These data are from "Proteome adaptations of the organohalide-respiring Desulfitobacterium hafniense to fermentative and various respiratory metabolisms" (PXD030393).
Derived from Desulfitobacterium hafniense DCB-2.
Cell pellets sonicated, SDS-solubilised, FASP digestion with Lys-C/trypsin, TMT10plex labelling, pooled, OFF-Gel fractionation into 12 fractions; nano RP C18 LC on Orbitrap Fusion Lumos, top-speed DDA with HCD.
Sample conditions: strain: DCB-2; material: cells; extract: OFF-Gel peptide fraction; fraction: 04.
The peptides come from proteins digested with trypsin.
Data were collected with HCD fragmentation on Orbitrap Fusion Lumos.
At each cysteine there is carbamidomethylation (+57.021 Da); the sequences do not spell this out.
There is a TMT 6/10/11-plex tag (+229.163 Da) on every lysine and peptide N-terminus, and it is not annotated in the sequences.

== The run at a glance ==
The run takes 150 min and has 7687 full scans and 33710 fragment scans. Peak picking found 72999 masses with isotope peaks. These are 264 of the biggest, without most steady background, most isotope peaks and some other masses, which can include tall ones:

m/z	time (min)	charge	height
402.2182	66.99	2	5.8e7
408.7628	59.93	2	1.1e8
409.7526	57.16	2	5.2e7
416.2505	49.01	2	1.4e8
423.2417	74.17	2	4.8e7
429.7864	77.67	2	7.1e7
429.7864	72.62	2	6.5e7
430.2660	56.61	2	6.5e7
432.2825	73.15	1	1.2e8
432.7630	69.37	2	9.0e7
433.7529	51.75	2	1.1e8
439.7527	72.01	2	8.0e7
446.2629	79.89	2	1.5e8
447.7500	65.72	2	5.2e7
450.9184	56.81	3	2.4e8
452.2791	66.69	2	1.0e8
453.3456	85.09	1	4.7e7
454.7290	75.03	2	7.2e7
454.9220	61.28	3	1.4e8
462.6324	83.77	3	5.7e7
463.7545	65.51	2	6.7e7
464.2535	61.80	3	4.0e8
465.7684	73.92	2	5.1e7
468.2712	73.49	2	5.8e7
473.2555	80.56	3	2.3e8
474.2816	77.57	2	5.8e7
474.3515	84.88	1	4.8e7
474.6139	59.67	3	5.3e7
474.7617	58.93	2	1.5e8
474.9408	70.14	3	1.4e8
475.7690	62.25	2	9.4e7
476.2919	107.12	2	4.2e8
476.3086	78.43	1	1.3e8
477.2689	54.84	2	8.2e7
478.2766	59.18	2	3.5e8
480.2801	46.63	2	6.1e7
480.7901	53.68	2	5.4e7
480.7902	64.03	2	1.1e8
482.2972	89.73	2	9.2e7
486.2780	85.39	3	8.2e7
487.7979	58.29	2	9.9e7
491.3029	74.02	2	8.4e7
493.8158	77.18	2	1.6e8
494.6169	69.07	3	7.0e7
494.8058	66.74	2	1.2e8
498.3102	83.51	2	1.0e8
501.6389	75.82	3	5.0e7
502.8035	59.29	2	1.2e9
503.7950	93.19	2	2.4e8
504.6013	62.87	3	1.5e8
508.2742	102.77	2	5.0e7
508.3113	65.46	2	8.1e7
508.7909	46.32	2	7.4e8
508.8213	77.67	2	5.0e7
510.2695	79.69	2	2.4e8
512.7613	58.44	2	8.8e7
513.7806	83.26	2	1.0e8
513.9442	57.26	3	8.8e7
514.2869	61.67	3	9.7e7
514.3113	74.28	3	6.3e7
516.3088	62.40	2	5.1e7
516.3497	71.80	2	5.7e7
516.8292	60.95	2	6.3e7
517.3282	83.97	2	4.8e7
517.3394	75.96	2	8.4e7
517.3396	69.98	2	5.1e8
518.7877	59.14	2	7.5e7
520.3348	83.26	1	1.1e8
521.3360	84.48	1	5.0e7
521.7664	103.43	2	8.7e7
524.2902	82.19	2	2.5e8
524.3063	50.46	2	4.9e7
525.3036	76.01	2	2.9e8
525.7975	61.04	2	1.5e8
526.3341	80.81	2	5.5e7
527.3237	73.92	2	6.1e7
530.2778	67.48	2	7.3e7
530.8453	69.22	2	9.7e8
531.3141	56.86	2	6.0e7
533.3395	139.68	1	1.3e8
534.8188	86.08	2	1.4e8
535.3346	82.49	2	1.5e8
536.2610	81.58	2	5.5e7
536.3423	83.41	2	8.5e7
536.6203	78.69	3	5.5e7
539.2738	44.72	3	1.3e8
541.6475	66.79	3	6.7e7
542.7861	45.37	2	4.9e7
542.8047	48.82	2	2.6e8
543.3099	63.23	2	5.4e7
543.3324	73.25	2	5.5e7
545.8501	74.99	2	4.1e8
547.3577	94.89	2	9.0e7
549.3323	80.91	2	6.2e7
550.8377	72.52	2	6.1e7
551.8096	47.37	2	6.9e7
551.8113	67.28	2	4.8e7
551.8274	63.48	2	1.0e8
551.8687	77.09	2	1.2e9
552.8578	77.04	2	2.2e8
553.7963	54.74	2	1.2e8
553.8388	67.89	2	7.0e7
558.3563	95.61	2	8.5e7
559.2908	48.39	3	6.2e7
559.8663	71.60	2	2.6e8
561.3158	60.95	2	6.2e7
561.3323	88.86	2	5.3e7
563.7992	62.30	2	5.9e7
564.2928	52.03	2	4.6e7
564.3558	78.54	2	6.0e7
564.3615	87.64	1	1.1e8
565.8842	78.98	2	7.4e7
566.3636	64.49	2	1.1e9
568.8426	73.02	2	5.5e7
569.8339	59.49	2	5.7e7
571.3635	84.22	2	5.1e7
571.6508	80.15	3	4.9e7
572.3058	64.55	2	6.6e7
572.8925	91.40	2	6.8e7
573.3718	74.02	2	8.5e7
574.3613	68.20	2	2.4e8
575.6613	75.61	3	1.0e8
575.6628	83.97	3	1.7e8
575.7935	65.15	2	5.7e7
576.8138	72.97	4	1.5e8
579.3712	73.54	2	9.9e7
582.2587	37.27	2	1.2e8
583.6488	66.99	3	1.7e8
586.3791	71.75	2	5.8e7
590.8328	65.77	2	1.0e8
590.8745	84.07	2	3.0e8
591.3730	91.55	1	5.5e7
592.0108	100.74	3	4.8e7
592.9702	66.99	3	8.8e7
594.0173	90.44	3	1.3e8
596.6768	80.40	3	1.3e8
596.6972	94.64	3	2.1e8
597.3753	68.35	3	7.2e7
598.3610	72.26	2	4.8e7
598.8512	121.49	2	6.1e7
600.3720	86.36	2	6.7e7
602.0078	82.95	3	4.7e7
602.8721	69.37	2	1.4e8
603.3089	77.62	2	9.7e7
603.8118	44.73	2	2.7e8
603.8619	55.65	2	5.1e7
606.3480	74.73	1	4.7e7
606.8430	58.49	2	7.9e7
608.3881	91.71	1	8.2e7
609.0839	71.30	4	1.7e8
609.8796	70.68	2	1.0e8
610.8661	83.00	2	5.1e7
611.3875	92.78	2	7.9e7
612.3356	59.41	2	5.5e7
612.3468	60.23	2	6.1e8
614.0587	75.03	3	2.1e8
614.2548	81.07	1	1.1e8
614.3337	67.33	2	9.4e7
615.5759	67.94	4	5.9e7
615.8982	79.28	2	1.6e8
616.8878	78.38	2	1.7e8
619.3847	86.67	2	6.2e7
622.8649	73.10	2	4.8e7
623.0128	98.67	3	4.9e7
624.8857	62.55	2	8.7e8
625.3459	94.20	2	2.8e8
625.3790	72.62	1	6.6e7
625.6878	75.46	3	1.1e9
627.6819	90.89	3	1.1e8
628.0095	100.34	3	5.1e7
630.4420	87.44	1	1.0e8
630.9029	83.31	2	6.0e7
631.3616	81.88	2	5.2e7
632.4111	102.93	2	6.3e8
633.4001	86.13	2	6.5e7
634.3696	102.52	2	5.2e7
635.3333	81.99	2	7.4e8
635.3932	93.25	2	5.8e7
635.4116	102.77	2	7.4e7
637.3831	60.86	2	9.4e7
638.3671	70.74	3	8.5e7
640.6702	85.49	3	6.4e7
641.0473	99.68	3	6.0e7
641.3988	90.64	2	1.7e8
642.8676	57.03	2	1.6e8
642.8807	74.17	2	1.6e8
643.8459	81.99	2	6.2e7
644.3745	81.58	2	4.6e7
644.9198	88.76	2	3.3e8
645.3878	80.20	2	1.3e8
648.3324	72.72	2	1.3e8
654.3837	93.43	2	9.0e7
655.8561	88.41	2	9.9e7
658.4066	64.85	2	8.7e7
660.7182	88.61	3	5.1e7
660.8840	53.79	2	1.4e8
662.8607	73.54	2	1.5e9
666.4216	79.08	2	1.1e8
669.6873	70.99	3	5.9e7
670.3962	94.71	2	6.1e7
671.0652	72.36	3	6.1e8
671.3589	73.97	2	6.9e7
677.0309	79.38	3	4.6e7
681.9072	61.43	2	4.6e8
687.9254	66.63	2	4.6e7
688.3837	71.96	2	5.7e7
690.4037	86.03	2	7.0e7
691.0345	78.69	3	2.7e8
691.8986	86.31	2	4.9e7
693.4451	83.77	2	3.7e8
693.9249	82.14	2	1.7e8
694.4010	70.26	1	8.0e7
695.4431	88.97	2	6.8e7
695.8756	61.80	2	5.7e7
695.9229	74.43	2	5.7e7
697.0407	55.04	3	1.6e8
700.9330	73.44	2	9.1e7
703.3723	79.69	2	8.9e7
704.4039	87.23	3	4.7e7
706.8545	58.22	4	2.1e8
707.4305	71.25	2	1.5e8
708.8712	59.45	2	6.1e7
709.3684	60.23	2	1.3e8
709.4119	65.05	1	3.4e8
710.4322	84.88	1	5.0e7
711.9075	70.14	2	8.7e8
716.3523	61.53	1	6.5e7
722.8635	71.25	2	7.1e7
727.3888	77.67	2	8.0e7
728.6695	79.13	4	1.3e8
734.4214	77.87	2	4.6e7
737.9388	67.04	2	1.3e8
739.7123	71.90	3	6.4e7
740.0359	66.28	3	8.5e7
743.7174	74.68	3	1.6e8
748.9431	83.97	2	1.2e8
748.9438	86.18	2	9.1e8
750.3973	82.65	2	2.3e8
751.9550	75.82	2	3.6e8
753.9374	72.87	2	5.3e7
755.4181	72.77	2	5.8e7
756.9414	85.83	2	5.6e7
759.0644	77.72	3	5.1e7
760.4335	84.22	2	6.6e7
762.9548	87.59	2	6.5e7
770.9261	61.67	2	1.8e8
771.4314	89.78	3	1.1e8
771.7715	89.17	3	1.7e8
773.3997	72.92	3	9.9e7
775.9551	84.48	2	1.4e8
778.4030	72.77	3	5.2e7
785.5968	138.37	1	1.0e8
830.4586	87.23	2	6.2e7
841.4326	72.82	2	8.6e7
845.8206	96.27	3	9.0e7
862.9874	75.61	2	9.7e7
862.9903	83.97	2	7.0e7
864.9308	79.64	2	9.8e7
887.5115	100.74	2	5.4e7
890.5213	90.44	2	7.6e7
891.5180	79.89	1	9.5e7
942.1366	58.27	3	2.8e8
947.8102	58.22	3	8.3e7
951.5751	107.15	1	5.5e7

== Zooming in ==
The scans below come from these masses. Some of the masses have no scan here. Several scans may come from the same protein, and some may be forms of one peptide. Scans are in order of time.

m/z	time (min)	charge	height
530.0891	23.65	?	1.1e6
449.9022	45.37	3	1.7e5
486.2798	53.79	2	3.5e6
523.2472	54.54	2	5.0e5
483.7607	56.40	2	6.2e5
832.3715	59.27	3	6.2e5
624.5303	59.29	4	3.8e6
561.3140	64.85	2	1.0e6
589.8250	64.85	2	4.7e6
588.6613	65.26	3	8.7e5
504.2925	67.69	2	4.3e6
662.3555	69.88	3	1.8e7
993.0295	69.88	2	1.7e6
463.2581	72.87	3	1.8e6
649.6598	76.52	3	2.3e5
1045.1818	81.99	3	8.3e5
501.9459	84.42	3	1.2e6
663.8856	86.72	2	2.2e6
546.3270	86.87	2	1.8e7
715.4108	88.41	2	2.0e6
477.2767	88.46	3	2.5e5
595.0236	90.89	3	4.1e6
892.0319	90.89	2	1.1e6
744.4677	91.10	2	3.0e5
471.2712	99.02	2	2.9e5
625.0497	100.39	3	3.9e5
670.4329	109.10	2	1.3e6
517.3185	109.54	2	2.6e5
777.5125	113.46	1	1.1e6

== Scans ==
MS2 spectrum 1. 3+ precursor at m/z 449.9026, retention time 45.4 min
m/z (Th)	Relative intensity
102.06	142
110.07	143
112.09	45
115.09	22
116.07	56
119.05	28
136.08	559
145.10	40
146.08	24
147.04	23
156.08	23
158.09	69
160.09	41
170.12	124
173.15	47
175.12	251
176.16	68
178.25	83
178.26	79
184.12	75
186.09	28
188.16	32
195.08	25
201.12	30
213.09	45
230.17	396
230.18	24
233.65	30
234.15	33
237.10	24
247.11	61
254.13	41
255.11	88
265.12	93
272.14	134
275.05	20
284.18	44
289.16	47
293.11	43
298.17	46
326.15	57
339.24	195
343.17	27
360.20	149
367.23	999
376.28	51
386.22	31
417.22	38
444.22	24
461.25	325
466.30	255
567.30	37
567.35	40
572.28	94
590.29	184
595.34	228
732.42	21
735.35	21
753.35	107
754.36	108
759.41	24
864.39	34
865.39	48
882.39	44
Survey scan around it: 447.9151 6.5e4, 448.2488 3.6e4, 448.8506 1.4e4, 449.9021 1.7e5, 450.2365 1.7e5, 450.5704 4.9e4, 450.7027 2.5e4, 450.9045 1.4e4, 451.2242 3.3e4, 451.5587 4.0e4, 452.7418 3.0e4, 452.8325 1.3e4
Match: not identified

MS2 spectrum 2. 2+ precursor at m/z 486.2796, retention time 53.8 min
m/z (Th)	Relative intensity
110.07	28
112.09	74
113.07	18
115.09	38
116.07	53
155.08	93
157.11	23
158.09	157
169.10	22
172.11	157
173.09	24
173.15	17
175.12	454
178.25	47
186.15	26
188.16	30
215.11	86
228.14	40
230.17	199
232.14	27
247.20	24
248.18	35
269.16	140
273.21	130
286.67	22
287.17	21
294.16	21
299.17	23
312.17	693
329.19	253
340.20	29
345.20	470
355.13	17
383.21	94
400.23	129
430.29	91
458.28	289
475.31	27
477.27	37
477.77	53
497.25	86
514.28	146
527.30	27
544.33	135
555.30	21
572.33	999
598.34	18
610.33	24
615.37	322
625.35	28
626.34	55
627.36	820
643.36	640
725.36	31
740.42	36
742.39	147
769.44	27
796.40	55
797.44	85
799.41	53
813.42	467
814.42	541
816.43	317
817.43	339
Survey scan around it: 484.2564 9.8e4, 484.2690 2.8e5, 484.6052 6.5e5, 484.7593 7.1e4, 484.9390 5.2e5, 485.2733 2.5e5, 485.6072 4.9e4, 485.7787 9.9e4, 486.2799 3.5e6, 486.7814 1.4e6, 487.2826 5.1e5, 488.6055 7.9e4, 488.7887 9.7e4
Match: DLNAPGR
Match probability: 99%
From: Extracellular solute-binding protein family 3 (Dhaf_3796, B8FRQ2)
Assigned peaks: 572.33 b3; 627.36 y6; 312.17 y3-NH3; 643.36 b4; 345.20 b1; 175.12 y1; 615.37 a4; 458.28 b2; 329.19 y3; 230.17 whole tag; 158.09 y1-NH3; 514.28 y5; 544.33 a3; 400.23 y4; 383.21 y4-NH3; 155.08 PG internal; 430.29 a2; 497.25 y5-NH3; 215.11 y2-NH3; 797.44 b6; 112.09 Imm-R-NH3; 626.34 b4-NH3; 477.77 p-NH3++; 228.14 LN internal; 477.27 p-H2O++; 740.42 b5; 625.35 b4-H2O; 769.44 a6; 232.14 y2; 610.33 y6-NH3; 299.17 LNA internal; 157.11 y1-H2O; 169.10 AP internal; 555.30 b3-NH3

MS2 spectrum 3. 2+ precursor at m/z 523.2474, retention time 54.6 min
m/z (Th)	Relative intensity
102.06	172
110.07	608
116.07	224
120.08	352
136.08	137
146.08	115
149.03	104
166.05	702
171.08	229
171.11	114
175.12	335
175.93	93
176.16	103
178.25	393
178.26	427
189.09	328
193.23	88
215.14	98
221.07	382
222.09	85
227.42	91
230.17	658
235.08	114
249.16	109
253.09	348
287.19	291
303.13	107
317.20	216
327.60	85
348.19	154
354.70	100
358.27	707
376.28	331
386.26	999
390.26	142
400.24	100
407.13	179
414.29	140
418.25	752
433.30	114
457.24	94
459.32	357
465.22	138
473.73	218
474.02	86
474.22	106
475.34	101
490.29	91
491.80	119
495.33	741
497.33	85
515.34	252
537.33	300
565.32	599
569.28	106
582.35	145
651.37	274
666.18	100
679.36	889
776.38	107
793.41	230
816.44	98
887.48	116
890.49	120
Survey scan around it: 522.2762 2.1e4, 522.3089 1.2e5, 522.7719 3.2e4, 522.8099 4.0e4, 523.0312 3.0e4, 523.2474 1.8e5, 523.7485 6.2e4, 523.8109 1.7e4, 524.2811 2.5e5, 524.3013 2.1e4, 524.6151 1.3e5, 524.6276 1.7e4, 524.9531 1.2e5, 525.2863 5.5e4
Match: STFNNSM(+15.99)
Match probability: 99%
From: Small ribosomal subunit protein uS11 (rpsK, B8G1Z2)
Assigned peaks: 679.36 b4; 418.25 b2; 166.05 y1; 230.17 whole tag; 565.32 b3; 120.08 Imm-F; 253.09 y2; 189.09 y2-CH4SO; 537.33 a3; 651.37 a4; 793.41 b5; 317.20 b1; 102.06 y1-CH4SO; 390.26 a2; 235.08 y2-H2O; 303.13 y3-CH4SO; 776.38 b5-NH3; 400.24 b2-H2O

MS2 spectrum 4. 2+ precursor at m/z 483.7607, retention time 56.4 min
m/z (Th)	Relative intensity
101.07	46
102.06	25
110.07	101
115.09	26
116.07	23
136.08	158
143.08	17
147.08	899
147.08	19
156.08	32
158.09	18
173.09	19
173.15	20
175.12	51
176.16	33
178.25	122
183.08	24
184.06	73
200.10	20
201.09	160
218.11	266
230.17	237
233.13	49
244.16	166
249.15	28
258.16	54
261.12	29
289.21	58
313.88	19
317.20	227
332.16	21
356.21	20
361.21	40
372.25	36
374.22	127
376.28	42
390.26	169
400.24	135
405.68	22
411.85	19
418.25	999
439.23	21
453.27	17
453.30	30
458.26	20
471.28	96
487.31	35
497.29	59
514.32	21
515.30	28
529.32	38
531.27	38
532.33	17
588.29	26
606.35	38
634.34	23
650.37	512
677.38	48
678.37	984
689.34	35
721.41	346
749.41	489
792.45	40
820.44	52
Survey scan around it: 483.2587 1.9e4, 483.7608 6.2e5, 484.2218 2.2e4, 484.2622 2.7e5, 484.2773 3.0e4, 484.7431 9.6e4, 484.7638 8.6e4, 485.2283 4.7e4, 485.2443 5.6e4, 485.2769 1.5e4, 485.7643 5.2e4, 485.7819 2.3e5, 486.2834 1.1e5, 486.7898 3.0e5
Match: STPYAAQ
Match probability: 98%
From: Small ribosomal subunit protein uS11 (rpsK, B8G1Z2)
Assigned peaks: 418.25 b2; 678.37 b4; 147.08 y1; 650.37 a4; 749.41 b5; 721.41 a5; 218.11 y2; 230.17 whole tag; 317.20 b1; 390.26 a2; 201.09 y2-NH3; 136.08 Imm-Y; 400.24 b2-H2O; 497.29 b3-H2O; 289.21 a1; 820.44 b6; 233.13 PY-CO internal; 101.07 Imm-Q; 792.45 a6; 487.31 a3; 261.12 PY internal; 515.30 b3; 115.09 AA-CO internal; 332.16 PYA internal; 200.10 y2-H2O; 143.08 AA internal

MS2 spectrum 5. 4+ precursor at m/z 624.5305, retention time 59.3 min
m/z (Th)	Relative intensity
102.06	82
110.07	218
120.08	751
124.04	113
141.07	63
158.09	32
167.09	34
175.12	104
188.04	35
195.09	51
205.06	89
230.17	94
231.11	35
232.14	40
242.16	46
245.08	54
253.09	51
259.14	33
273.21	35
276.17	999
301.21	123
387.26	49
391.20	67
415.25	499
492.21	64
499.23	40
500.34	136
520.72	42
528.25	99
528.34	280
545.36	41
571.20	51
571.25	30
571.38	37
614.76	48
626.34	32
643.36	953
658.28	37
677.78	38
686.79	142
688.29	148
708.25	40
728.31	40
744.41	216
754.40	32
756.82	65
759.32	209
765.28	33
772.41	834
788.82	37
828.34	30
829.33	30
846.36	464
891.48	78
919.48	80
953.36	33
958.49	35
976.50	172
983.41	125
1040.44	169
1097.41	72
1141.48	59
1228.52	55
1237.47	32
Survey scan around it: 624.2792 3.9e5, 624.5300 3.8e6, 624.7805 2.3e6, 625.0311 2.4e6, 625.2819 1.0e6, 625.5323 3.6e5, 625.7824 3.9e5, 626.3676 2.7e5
Match: ANLDEFGM(+15.99)GSSTGHSACHDTR
Match probability: 99%
From: Glutamyl-tRNA(Gln) amidotransferase subunit A (gatA, B8FXM3)
Assigned peaks: 276.17 y2; 643.36 b4; 772.41 b5; 120.08 Imm-F; 415.25 b2; 846.36 y7; 528.34 b3; 110.07 Imm-H; 744.41 a5; 759.32 y6; 976.50 b7; 1040.44 y9; 688.29 y5; 686.79 y13++; 500.34 a3; 983.41 y8; 301.21 b1; 175.12 y1; 528.25 y4; 230.17 whole tag; 205.06 GM(+15.99) internal; 102.06 Imm-E; 919.48 b6; 891.48 a6; 391.20 y3; 756.82 y15-CH4SO++; 492.21 y8++; 1141.48 y10; 1228.52 y11; 245.08 DE internal; 253.09 HD internal; 195.09 GH internal; 387.26 a2; 614.76 y11++; 520.72 y9++; 677.78 y13-H2O++; 658.28 y12++; 788.82 y15++; 273.21 a1; 958.49 b7-H2O; 167.09 GH-CO internal; 259.14 y2-NH3; 626.34 b4-NH3; 754.40 b5-H2O; 158.09 y1-NH3; 571.25 y10++; 829.33 y7-NH3; 828.34 y7-H2O

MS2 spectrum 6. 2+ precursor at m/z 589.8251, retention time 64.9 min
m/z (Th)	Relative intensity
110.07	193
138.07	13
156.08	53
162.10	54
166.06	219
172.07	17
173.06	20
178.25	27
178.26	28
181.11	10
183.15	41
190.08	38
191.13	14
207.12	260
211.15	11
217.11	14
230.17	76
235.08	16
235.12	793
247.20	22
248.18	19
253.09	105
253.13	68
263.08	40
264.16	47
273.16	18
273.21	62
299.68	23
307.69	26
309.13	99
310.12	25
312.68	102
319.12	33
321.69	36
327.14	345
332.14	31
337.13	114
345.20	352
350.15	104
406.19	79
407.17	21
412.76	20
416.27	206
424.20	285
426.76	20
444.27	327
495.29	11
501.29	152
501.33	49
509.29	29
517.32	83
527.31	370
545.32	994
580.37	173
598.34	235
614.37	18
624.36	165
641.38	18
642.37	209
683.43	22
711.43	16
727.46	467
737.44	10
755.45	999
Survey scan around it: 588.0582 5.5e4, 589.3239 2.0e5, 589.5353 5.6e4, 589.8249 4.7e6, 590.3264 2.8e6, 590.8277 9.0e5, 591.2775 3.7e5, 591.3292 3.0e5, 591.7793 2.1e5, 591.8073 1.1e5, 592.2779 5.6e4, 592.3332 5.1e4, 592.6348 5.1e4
Match: DVTPIPHNG
Match probability: 99%
From: Small ribosomal subunit protein uS11 (rpsK, B8G1Z2)
Assigned peaks: 755.45 b5; 545.32 b3; 235.12 PH internal; 727.46 a5; 527.31 b3-H2O; 345.20 b1; 327.14 y3; 444.27 b2; 424.20 y4; 207.12 PH-CO internal; 642.37 b4; 416.27 a2; 110.07 Imm-H; 624.36 b4-H2O; 309.13 y3-H2O; 517.32 a3; 406.19 y4-H2O; 230.17 whole tag; 183.15 PI-CO internal; 190.08 y2; 310.12 y3-NH3; 407.17 y4-NH3; 173.06 y2-NH3; 614.37 a4; 172.07 y2-H2O; 495.29 b7++; 211.15 PI internal; 737.44 b5-H2O

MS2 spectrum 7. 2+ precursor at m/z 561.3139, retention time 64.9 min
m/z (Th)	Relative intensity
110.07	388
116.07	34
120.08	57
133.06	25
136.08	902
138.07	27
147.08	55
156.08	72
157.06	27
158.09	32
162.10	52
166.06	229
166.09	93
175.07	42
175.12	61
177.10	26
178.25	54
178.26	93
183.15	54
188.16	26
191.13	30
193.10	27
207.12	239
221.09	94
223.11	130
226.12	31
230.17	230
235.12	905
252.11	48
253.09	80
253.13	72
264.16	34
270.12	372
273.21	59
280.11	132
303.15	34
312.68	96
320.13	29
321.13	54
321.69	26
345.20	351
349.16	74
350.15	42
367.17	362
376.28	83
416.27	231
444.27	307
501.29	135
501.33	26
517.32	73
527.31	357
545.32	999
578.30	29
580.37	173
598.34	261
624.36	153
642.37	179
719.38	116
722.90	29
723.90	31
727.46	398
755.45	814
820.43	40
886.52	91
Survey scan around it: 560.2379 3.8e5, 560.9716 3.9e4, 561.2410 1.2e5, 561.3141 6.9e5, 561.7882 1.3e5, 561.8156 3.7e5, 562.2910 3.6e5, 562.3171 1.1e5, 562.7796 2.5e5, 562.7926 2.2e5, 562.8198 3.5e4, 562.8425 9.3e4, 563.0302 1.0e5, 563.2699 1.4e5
Against scan 6, the neutral mass is about 57.02 Da lighter. The two peak together, so the shorter may have broken off the longer in the ion source. Recurring here: scan 6's b1, b2, b3, b4 and b5. Shifted by that mass: scan 6's y2 to 133.06 (y1 here), y3 to 270.12 (y2 here), y4 to 367.17 (y3 here).
Match: DVTPIPHN
Match probability: 99%
From: Small ribosomal subunit protein uS11 (rpsK, B8G1Z2)
Assigned peaks: 545.32 b3; 235.12 PH internal; 755.45 b5; 727.46 a5; 110.07 Imm-H; 270.12 y2; 367.17 y3; 527.31 b3-H2O; 345.20 b1; 444.27 b2; 207.12 PH-CO internal; 416.27 a2; 230.17 whole tag; 642.37 b4; 624.36 b4-H2O; 253.09 y2-NH3; 349.16 y3-H2O; 517.32 a3; 252.11 y2-H2O; 350.15 y3-NH3; 133.06 y1

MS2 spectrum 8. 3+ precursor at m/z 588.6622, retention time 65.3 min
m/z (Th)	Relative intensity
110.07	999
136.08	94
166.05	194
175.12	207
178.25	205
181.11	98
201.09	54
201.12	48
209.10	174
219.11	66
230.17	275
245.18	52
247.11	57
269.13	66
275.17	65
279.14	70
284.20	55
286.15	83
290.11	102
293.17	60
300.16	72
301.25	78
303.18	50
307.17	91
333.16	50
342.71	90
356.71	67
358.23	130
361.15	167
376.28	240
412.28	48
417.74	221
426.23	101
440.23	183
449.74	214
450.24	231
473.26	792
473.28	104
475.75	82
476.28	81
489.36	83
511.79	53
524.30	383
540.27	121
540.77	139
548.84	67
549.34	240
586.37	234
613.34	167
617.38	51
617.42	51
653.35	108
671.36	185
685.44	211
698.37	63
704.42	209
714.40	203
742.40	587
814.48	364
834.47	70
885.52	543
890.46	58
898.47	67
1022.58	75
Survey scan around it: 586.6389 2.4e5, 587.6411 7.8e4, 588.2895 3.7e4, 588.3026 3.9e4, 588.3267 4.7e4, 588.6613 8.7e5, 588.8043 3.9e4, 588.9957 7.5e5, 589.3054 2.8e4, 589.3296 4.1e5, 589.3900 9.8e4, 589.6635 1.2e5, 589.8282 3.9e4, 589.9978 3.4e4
Match: QDPTAHAEVLAVQR
Match probability: 99%
From: tRNA-specific adenosine deaminase (tadA, B8FXX4)
Assigned peaks: 110.07 Imm-H; 473.26 b2; 742.40 b5; 885.52 y8; 814.48 y7; 230.17 whole tag; 586.37 y5; 685.44 y6; 175.12 y1; 714.40 a5; 671.36 b4; 440.23 b6++; 209.10 AH internal; 540.77 b8++ iso1; 358.23 b1; 540.27 b8++; 653.35 b4-H2O; 473.28 y4; 181.11 AH-CO internal; 286.15 y2-NH3; 475.75 b7++; 1022.58 y9; 300.16 AEV internal; 284.20 VLA internal; 201.09 AE internal; 511.79 y9++; 303.18 y2

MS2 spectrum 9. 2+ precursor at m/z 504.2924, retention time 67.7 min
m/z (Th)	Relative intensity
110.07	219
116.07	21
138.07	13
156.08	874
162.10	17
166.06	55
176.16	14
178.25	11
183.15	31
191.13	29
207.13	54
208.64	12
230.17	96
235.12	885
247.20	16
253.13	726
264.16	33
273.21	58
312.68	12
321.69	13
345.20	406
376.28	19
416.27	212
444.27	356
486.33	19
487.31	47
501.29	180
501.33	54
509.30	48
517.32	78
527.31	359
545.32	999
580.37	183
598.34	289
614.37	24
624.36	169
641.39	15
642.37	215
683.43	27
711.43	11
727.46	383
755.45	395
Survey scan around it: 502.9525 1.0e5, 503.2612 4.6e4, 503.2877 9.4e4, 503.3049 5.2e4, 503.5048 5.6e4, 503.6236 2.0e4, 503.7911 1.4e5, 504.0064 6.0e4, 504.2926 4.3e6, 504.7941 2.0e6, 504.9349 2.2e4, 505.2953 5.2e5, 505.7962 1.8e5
Against scan 7, this peptide measures about 114.04 Da lighter. Shared peaks include that scan's b1, b2, b3, b4 and b5. Moved by the same mass: that scan's y2 to 156.08 (y1 here), y3 to 253.13 (y2 here).
Match: DVTPIPH
Match probability: 99%
From: Small ribosomal subunit protein uS11 (rpsK, B8G1Z2)
Assigned peaks: 545.32 b3; 235.12 y2-H2O; 156.08 y1; 253.13 y2; 345.20 b1; 755.45 b5; 727.46 a5; 527.31 b3-H2O; 444.27 b2; 110.07 Imm-H; 642.37 b4; 416.27 a2; 624.36 b4-H2O; 230.17 whole tag; 517.32 a3; 614.37 a4; 138.07 y1-H2O

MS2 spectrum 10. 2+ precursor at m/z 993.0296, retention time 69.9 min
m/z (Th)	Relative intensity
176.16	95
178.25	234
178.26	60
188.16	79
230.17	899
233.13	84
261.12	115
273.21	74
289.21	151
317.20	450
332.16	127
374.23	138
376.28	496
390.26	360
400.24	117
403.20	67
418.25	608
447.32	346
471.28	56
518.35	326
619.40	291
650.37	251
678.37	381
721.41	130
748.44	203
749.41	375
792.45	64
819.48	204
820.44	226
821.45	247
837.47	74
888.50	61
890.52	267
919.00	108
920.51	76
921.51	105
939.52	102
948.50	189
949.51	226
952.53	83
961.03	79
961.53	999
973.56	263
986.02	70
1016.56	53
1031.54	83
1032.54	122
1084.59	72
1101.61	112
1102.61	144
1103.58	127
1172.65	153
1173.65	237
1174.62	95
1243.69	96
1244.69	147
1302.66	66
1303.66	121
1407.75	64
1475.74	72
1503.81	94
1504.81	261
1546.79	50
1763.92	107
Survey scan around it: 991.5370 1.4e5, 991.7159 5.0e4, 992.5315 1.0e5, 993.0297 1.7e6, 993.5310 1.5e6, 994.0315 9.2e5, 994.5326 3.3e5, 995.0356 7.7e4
Relative to scan 4, this peptide measures about 1018.54 Da heavier. Recurring here: that scan's b1, b2, b4, b5 and b6.
Match: STPYAAQM(+15.99)AAETAAK
Match probability: 99%
From: Small ribosomal subunit protein uS11 (rpsK, B8G1Z2)
Assigned peaks: 230.17 whole tag; 418.25 b2; 376.28 y1; 317.20 b1; 678.37 b4; 749.41 b5; 390.26 a2; 447.32 y2; 518.35 y3; 619.40 y4; 890.52 y7; 973.56 y8-CH4SO; 650.37 a4; 820.44 b6; 949.51 b7 iso1; 819.48 y6; 748.44 y5; 948.50 b7; 1172.65 y10-CH4SO; 289.21 a1; 1244.69 y11-CH4SO iso1; 1102.61 y9-CH4SO iso1; 721.41 a5; 332.16 PYA internal; 400.24 b2-H2O; 261.12 PY internal; 1101.61 y9-CH4SO; 1243.69 y11-CH4SO; 1503.81 y13-CH4SO; 233.13 PY-CO internal; 1031.54 b8-CH4SO; 961.03 p-CH4SO++; 920.51 a7; 403.20 PYAA internal; 1302.66 b11-CH4SO; 792.45 a6

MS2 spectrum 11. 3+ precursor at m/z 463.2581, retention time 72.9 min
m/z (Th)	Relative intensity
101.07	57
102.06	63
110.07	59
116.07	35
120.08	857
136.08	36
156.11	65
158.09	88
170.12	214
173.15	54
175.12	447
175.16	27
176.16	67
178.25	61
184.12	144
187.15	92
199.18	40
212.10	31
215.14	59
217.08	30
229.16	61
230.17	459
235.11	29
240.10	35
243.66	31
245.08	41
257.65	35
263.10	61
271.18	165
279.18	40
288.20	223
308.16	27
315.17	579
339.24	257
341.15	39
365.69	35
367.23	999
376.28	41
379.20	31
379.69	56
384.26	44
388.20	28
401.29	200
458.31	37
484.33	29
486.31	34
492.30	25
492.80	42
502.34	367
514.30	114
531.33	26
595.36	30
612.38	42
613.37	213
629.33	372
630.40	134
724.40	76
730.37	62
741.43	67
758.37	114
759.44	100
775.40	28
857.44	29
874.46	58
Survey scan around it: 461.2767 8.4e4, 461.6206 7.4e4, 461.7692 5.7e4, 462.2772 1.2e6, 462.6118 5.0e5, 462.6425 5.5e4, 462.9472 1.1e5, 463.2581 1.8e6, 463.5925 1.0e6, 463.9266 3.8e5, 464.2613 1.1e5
Match: HFDEQTLLR
Match probability: 99%
From: Glutamyl-tRNA(Gln) amidotransferase subunit A (gatA, B8FXM3)
Assigned peaks: 367.23 b1; 120.08 Imm-F; 315.17 b3++; 230.17 whole tag; 175.12 y1; 629.33 b3; 502.34 y4; 339.24 a1; 288.20 y2; 613.37 y5-NH3; 401.29 y3; 271.18 y2-NH3; 184.12 b1++; 630.40 y5; 758.37 b4; 514.30 b2; 759.44 y6; 187.15 TL-CO internal; 158.09 y1-NH3; 741.43 y6-H2O; 102.06 Imm-E; 730.37 a4; 263.10 FD internal; 110.07 Imm-H; 215.14 TL internal; 874.46 y7; 101.07 Imm-Q; 379.69 b4++; 384.26 y3-NH3; 612.38 y5-H2O; 245.08 DE internal; 257.65 b2++; 486.31 a2; 217.08 DE-CO internal; 235.11 FD-CO internal; 484.33 y4-H2O; 857.44 y7-NH3

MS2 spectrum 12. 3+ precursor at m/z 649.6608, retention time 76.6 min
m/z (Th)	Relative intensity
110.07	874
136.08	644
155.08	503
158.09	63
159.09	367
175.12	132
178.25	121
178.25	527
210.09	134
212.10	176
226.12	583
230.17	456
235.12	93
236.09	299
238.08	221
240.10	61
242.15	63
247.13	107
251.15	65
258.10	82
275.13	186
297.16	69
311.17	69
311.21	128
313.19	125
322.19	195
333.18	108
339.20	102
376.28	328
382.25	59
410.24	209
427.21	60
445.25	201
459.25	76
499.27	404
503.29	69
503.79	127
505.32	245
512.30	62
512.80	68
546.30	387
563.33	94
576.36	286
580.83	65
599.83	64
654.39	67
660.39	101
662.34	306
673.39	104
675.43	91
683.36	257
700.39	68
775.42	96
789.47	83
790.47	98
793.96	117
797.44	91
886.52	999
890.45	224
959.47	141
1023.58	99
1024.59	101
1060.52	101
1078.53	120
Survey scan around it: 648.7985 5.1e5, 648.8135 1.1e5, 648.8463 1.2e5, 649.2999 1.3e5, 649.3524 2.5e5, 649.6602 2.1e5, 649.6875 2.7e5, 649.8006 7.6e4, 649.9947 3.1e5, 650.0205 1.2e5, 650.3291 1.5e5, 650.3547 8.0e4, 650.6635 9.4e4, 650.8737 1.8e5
Match: GPDYIDTSWHTAAAGR
Match probability: 99%
From: Cobyrinate a,c-diamide synthase (cbiA, B8G0R1)
Assigned peaks: 110.07 Imm-H; 136.08 Imm-Y; 230.17 whole tag; 499.27 b3; 546.30 y6; 159.09 Imm-W; 662.34 b4; 683.36 y7; 890.45 b6; 445.25 y5; 175.12 y1; 1078.53 b8; 333.18 y7-H2O++; 1060.52 b8-H2O; 775.42 b5; 158.09 y1-NH3

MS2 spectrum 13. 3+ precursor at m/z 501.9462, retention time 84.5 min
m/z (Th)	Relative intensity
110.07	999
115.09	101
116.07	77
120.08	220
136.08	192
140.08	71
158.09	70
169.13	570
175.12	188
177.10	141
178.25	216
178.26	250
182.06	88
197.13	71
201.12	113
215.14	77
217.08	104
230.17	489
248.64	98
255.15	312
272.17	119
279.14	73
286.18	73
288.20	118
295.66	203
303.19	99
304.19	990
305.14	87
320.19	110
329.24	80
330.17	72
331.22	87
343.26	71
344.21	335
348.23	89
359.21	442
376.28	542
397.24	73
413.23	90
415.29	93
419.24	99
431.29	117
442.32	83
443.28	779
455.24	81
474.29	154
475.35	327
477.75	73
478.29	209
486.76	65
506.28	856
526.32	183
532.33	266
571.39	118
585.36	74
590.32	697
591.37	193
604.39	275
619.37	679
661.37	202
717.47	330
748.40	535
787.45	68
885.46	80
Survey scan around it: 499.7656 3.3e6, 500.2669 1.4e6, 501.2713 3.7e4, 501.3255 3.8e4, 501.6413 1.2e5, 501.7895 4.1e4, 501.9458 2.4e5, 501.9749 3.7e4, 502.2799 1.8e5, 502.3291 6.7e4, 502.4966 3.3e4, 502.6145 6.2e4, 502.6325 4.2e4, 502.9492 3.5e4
Match: EFIHSEIFPR
Match probability: 99%
From: HEPN domain protein (Dhaf_4163, B8FTS9)
Assigned peaks: 110.07 Imm-H; 506.28 b2; 619.37 b3; 748.40 y6; 230.17 whole tag; 359.21 b1; 255.15 y2-NH3; 532.33 y4; 120.08 Imm-F; 478.29 a2; 661.37 y5; 591.37 a3; 175.12 y1; 272.17 y2; 419.24 y3; 413.23 b5-H2O++; 331.22 a1; 885.46 y7; 477.75 b6-H2O++; 330.17 SEI internal; 158.09 y1-NH3; 486.76 b6++

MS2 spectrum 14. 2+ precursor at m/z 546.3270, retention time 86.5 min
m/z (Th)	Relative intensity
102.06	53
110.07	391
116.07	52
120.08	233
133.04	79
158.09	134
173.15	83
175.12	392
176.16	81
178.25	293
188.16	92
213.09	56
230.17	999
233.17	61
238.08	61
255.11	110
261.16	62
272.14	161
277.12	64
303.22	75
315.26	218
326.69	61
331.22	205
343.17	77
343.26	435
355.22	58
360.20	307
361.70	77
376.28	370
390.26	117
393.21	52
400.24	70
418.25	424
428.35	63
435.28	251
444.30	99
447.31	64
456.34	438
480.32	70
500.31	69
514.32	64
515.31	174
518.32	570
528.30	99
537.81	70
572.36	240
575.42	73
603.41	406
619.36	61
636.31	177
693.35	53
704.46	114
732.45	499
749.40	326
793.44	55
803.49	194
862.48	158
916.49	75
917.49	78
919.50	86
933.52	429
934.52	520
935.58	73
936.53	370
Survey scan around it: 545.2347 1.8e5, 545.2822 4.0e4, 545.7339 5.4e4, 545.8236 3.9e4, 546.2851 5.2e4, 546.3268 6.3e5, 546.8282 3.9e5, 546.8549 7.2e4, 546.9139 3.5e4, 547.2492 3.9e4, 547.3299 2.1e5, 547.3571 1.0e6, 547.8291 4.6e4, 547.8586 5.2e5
Match: LLFEANR
Match probability: 99%
From: HEPN domain protein (Dhaf_4163, B8FTS9)
Assigned peaks: 230.17 whole tag; 732.45 b4; 456.34 b2; 343.26 b1; 603.41 b3; 175.12 y1; 749.40 y6; 360.20 y3; 120.08 Imm-F; 315.26 a1; 803.49 b5; 636.31 y5; 272.14 y2-NH3; 158.09 y1-NH3; 704.46 a4; 343.17 y3-NH3; 575.42 a3; 537.81 p-NH3++; 428.35 a2; 102.06 Imm-E

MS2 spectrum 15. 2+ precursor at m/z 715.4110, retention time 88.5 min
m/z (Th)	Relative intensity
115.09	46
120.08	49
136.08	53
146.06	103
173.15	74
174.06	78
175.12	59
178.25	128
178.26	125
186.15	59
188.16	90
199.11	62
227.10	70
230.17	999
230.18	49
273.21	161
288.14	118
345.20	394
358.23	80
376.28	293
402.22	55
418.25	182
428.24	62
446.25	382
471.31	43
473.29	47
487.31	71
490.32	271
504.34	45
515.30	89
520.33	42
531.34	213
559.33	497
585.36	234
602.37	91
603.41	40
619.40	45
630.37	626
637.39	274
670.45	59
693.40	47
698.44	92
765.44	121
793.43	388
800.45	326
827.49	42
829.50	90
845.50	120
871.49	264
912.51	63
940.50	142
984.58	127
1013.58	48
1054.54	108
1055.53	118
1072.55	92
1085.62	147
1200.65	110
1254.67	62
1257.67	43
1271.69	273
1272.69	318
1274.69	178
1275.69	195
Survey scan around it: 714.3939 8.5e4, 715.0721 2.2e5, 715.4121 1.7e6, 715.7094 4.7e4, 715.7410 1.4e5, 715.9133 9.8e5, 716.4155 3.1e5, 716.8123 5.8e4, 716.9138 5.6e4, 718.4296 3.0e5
Match: DTLAYFNK
Match probability: 99%
From: HEPN domain protein (Dhaf_4163, B8FTS9)
Assigned peaks: 230.17 whole tag; 630.37 b4; 559.33 b3; 345.20 b1; 793.43 b5; 446.25 b2; 800.45 y4; 376.28 y1; 637.39 y3; 490.32 y2; 871.49 y5; 531.34 a3; 418.25 a2; 1085.62 y7; 940.50 b6; 984.58 y6; 765.44 a5; 1054.54 b7; 602.37 a4; 912.51 a6; 428.24 b2-H2O; 136.08 Imm-Y; 120.08 Imm-F; 473.29 y2-NH3

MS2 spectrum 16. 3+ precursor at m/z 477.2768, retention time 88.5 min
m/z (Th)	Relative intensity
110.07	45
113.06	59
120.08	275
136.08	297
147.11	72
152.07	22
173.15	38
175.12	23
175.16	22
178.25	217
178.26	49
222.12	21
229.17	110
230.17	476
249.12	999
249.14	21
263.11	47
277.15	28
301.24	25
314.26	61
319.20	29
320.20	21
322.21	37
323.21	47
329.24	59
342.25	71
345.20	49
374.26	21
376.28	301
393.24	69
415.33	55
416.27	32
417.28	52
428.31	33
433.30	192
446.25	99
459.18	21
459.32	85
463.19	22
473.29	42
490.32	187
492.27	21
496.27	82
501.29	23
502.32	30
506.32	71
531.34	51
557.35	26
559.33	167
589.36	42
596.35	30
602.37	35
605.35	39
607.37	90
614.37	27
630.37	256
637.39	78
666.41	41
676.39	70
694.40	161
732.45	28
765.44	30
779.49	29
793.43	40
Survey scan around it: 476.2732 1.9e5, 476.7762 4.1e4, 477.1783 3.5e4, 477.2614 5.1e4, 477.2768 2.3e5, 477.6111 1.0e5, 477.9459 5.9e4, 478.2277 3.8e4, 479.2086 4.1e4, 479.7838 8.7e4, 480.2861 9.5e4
The same neutral mass as scan 15, at another charge and at about the same time. Shared peaks include that scan's b1, b2, b3, b4, b5, y1, y2 and y3.
Match: DTLAYFNK
Match probability: 99%
From: HEPN domain protein (Dhaf_4163, B8FTS9)
Assigned peaks: 230.17 whole tag; 376.28 y1; 136.08 Imm-Y; 120.08 Imm-F; 630.37 b4; 490.32 y2; 559.33 b3; 446.25 b2; 637.39 y3; 531.34 a3; 345.20 b1; 473.29 y2-NH3; 793.43 b5; 602.37 a4; 765.44 a5; 319.20 y3++

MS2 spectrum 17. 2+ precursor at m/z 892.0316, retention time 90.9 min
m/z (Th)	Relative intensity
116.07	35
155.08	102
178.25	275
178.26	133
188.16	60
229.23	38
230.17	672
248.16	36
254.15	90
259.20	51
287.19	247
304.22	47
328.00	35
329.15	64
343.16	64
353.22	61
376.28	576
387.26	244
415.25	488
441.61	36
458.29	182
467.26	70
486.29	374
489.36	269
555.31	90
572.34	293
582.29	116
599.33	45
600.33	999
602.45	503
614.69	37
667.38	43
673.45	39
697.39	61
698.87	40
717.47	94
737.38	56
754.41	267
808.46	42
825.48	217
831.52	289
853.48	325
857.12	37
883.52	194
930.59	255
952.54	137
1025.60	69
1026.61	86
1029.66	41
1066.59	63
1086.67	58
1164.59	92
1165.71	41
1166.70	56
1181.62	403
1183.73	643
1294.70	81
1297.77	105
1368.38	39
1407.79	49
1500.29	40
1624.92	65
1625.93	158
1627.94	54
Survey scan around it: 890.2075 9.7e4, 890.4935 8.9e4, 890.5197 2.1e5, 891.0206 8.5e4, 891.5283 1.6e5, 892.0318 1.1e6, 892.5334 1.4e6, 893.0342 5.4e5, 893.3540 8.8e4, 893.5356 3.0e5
Match: GQANPGVVNDLLK
Match probability: 99%
From: Aspartyl/glutamyl-tRNA(Asn/Gln) amidotransferase subunit B (gatB, B8FP47)
Assigned peaks: 600.33 b4; 230.17 whole tag; 1183.73 y9; 376.28 y1; 602.45 y3; 415.25 b2; 1181.62 b10; 486.29 b3; 853.48 b7; 572.34 a4; 831.52 y5; 489.36 y2; 754.41 b6; 930.59 y6; 287.19 b1; 387.26 a2; 825.48 a7; 883.52 p-NH3++; 458.29 a3; 952.54 b8; 582.29 PGVVND internal; 1297.77 y10; 155.08 PG internal; 717.47 y4; 1164.59 b10-NH3; 254.15 PGV internal; 1294.70 b11; 467.26 PGVVN internal; 343.16 NDL internal; 329.15 VND internal; 1066.59 b9; 697.39 b5; 353.22 PGVV internal; 1086.67 y8; 1166.70 y9-NH3; 737.38 b6-NH3; 259.20 a1; 1407.79 b12; 1029.66 y7; 1165.71 y9-H2O

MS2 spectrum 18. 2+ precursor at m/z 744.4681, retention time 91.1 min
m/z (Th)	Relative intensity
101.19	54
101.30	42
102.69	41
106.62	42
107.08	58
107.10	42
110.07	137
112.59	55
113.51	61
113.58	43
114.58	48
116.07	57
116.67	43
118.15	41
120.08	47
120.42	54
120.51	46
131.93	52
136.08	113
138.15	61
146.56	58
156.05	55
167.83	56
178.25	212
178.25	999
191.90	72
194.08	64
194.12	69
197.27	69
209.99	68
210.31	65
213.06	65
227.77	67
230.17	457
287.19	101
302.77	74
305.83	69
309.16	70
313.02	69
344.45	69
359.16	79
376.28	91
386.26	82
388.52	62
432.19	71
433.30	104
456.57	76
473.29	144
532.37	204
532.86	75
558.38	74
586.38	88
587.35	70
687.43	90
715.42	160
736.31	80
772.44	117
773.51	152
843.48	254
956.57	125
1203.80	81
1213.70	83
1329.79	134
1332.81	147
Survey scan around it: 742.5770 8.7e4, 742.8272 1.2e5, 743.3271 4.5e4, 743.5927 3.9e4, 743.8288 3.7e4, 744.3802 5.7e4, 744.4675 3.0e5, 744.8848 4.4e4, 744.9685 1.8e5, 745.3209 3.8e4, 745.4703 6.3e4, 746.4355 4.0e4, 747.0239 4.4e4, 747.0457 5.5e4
Match: GVSLEGAIVGK
Match probability: 99%
From: 1-(5-phosphoribosyl)-5-[(5-phosphoribosylamino)methylideneamino] imidazole-4-carboxamide isomerase (hisA, B8FP23)
Assigned peaks: 230.17 whole tag; 843.48 b7; 532.37 y3; 715.42 b5; 773.51 y6; 473.29 b3; 956.57 b8; 772.44 b6; 433.30 y2; 287.19 b1; 376.28 y1; 687.43 a5; 586.38 b4; 386.26 b2; 558.38 a4

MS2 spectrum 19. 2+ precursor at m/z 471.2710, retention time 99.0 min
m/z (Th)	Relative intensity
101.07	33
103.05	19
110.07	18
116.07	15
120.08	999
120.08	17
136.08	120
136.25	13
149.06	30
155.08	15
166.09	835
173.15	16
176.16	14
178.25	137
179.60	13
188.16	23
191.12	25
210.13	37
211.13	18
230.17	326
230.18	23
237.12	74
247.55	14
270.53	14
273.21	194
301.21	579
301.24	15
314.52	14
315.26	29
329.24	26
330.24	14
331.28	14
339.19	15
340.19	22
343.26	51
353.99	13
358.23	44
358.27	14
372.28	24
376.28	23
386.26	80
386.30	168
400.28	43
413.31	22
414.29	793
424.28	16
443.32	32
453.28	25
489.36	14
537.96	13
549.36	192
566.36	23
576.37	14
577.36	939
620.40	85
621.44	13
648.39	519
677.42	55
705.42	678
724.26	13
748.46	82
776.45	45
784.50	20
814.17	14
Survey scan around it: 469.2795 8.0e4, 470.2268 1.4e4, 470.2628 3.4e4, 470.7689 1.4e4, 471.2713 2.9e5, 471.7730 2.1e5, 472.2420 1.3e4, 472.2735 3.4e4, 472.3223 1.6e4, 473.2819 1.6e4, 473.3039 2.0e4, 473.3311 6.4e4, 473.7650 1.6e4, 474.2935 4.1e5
Match: ALYAGAF
Match probability: 95%
From: 1-(5-phosphoribosyl)-5-[(5-phosphoribosylamino)methylideneamino] imidazole-4-carboxamide isomerase (hisA, B8FP23)
Assigned peaks: 120.08 Imm-F; 577.36 b3; 166.09 y1; 414.29 b2; 705.42 b5; 301.21 b1; 648.39 b4; 230.17 whole tag; 273.21 a1; 549.36 a3; 386.30 a2; 136.08 Imm-Y; 620.40 a4; 748.46 a6; 237.12 y2; 677.42 a5; 776.45 b6

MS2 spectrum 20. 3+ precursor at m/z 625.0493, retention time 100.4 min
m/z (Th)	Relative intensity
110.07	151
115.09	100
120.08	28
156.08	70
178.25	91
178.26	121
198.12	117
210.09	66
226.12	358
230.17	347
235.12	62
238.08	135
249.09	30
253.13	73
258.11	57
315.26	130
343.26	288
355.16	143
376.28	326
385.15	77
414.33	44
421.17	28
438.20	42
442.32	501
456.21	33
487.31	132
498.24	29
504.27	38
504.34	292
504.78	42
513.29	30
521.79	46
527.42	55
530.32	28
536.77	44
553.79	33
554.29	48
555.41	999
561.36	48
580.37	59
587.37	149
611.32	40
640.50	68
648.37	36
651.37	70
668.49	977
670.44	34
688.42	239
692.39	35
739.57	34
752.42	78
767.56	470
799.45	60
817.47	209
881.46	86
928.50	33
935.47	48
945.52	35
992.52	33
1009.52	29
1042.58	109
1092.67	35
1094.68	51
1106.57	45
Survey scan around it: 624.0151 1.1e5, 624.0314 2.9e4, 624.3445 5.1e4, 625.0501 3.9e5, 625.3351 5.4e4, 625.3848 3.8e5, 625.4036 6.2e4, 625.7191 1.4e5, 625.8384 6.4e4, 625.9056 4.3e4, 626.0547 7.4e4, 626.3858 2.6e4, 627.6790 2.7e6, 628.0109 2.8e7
Match: IVLIVPQETM(+15.99)QK
Match probability: 99%
From: Transcriptional regulator, PadR-like family (Dhaf_0838, B8FX15)
Assigned peaks: 555.41 b3; 668.49 b4; 442.32 b2; 767.56 b5; 226.12 PQ internal; 230.17 whole tag; 376.28 y1; 504.34 y2; 343.26 b1; 688.42 y4-CH4SO; 817.47 y5-CH4SO; 587.37 y3-CH4SO; 355.16 PQE internal; 487.31 y2-NH3; 315.26 a1; 198.12 PQ-CO internal; 1042.58 y7-CH4SO; 881.46 y5; 752.42 y4; 651.37 y3; 640.50 a4; 258.11 QE internal; 527.42 a3; 521.79 y7-CH4SO++; 1106.57 y7; 414.33 a2; 945.52 y6-CH4SO; 739.57 a5; 553.79 y7++; 456.21 PQET internal; 249.09 TM(+15.99) internal; 1009.52 y6

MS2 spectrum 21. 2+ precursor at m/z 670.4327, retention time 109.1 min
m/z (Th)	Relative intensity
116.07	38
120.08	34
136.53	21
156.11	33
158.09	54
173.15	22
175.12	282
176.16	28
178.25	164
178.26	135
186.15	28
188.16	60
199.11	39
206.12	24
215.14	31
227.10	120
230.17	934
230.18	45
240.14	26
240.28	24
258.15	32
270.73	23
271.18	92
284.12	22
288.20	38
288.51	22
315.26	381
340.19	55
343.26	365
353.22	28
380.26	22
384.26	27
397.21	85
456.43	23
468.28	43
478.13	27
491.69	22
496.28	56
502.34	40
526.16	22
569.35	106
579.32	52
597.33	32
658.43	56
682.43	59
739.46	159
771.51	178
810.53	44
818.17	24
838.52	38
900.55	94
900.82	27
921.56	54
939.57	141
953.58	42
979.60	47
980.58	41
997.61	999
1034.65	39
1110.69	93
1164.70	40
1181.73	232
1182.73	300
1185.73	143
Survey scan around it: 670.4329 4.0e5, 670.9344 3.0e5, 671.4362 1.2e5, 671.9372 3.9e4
Match: LPELGVTILR
Match probability: 99%
From: Ribosomal silencing factor RsfS (rsfS, B8FUR4)
Assigned peaks: 997.61 y9; 230.17 whole tag; 315.26 a1; 343.26 b1; 175.12 y1; 771.51 y7; 739.46 b5; 939.57 b7; 227.10 PE internal; 569.35 b3; 900.55 y8; 271.18 y2-NH3; 397.21 PELG internal; 682.43 b4; 496.28 PELGV internal; 658.43 y6; 340.19 PEL internal; 158.09 y1-NH3; 921.56 b7-H2O; 979.60 y9-H2O; 810.53 a6; 980.58 y9-NH3; 502.34 y4; 1034.65 b8-H2O; 199.11 PE-CO internal; 838.52 b6; 288.20 y2; 597.33 PELGVT internal; 258.15 GVT internal; 215.14 TI internal; 384.26 y3-NH3; 240.14 GVT-H2O internal

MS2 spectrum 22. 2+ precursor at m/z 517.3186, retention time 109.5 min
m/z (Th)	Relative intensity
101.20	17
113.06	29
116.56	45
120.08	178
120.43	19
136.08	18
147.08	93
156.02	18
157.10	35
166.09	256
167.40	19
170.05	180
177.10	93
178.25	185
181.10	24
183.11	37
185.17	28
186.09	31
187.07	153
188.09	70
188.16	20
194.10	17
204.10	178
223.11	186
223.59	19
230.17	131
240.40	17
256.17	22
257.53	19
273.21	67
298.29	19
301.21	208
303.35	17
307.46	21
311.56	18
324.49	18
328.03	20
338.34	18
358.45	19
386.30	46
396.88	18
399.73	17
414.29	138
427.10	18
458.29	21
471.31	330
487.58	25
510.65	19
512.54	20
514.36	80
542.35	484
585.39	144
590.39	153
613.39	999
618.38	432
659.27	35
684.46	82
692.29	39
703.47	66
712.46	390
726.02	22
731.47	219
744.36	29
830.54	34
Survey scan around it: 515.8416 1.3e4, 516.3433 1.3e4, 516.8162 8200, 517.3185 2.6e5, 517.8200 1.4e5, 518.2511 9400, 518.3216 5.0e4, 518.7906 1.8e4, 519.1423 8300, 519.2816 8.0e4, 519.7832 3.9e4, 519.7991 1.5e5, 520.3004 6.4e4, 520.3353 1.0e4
Match: AIGFLVGQ
Match probability: 99%
From: Aspartyl/glutamyl-tRNA(Asn/Gln) amidotransferase subunit B (gatB, B8FP47)
Assigned peaks: 618.38 b4; 471.31 b3; 731.47 b5; 301.21 b1; 204.10 y2; 120.08 Imm-F; 590.39 a4; 187.07 y2-NH3; 414.29 b2; 230.17 whole tag; 147.08 y1; 273.21 a1; 703.47 a5; 386.30 a2; 830.54 b6; 186.09 y2-H2O

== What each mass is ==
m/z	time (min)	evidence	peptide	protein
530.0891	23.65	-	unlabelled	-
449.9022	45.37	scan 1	unlabelled	-
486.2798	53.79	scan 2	DLNAPGR	Extracellular solute-binding protein family 3 (B8FRQ2)
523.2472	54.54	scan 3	STFNNSM(+15.99)	rpsK
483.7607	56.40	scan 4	STPYAAQ	rpsK
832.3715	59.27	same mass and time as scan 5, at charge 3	ANLDEFGM(+15.99)GSSTGHSACHDTR	gatA
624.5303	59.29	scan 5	ANLDEFGM(+15.99)GSSTGHSACHDTR	gatA
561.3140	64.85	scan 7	DVTPIPHN	rpsK
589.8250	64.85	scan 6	DVTPIPHNG	rpsK
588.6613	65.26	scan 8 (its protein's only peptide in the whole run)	QDPTAHAEVLAVQR	tadA (rests on one peptide)
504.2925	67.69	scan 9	DVTPIPH	rpsK
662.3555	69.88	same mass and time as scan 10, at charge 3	STPYAAQM(+15.99)AAETAAK	rpsK
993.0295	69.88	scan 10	STPYAAQM(+15.99)AAETAAK	rpsK
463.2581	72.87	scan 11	HFDEQTLLR	gatA
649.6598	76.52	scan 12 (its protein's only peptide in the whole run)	GPDYIDTSWHTAAAGR	cbiA (rests on one peptide)
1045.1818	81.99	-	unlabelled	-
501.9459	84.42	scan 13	EFIHSEIFPR	HEPN domain protein (B8FTS9)
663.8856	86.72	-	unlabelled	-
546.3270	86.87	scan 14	LLFEANR	HEPN domain protein (B8FTS9)
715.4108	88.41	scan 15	DTLAYFNK	HEPN domain protein (B8FTS9)
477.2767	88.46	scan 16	DTLAYFNK	HEPN domain protein (B8FTS9)
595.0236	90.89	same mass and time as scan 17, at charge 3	GQANPGVVNDLLK	gatB
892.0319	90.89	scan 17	GQANPGVVNDLLK	gatB
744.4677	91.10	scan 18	GVSLEGAIVGK	hisA
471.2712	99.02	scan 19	ALYAGAF	hisA
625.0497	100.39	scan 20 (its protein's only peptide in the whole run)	IVLIVPQETM(+15.99)QK	Transcriptional regulator, PadR-like family (B8FX15) (rests on one peptide)
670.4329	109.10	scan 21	LPELGVTILR	rsfS
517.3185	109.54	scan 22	AIGFLVGQ	gatB
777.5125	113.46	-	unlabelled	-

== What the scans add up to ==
- Scans 3, 4, 6, 7, 9 and 10: 6 peptides of Small ribosomal subunit protein uS11 (rpsK, B8G1Z2). These scans cover residues 25-31, 58-72 and 112-120 of its 129 residues.
- Scans 5 and 11: 2 peptides of Glutamyl-tRNA(Gln) amidotransferase subunit A (gatA, B8FXM3). These scans cover residues 122-142 and 461-469 of its 491 residues.
- Scans 13, 14, 15 and 16: 3 peptides of HEPN domain protein (Dhaf_4163, B8FTS9). These scans cover residues 32-38 and 70-87 of its 144 residues.
- Scans 17 and 22: 2 peptides of Aspartyl/glutamyl-tRNA(Asn/Gln) amidotransferase subunit B (gatB, B8FP47). These scans cover residues 452-459 and 466-478 of its 484 residues.
- Scans 18 and 19: 2 peptides of 1-(5-phosphoribosyl)-5-[(5-phosphoribosylamino)methylideneamino] imidazole-4-carboxamide isomerase (hisA, B8FP23). These scans cover residues 217-234 of its 250 residues.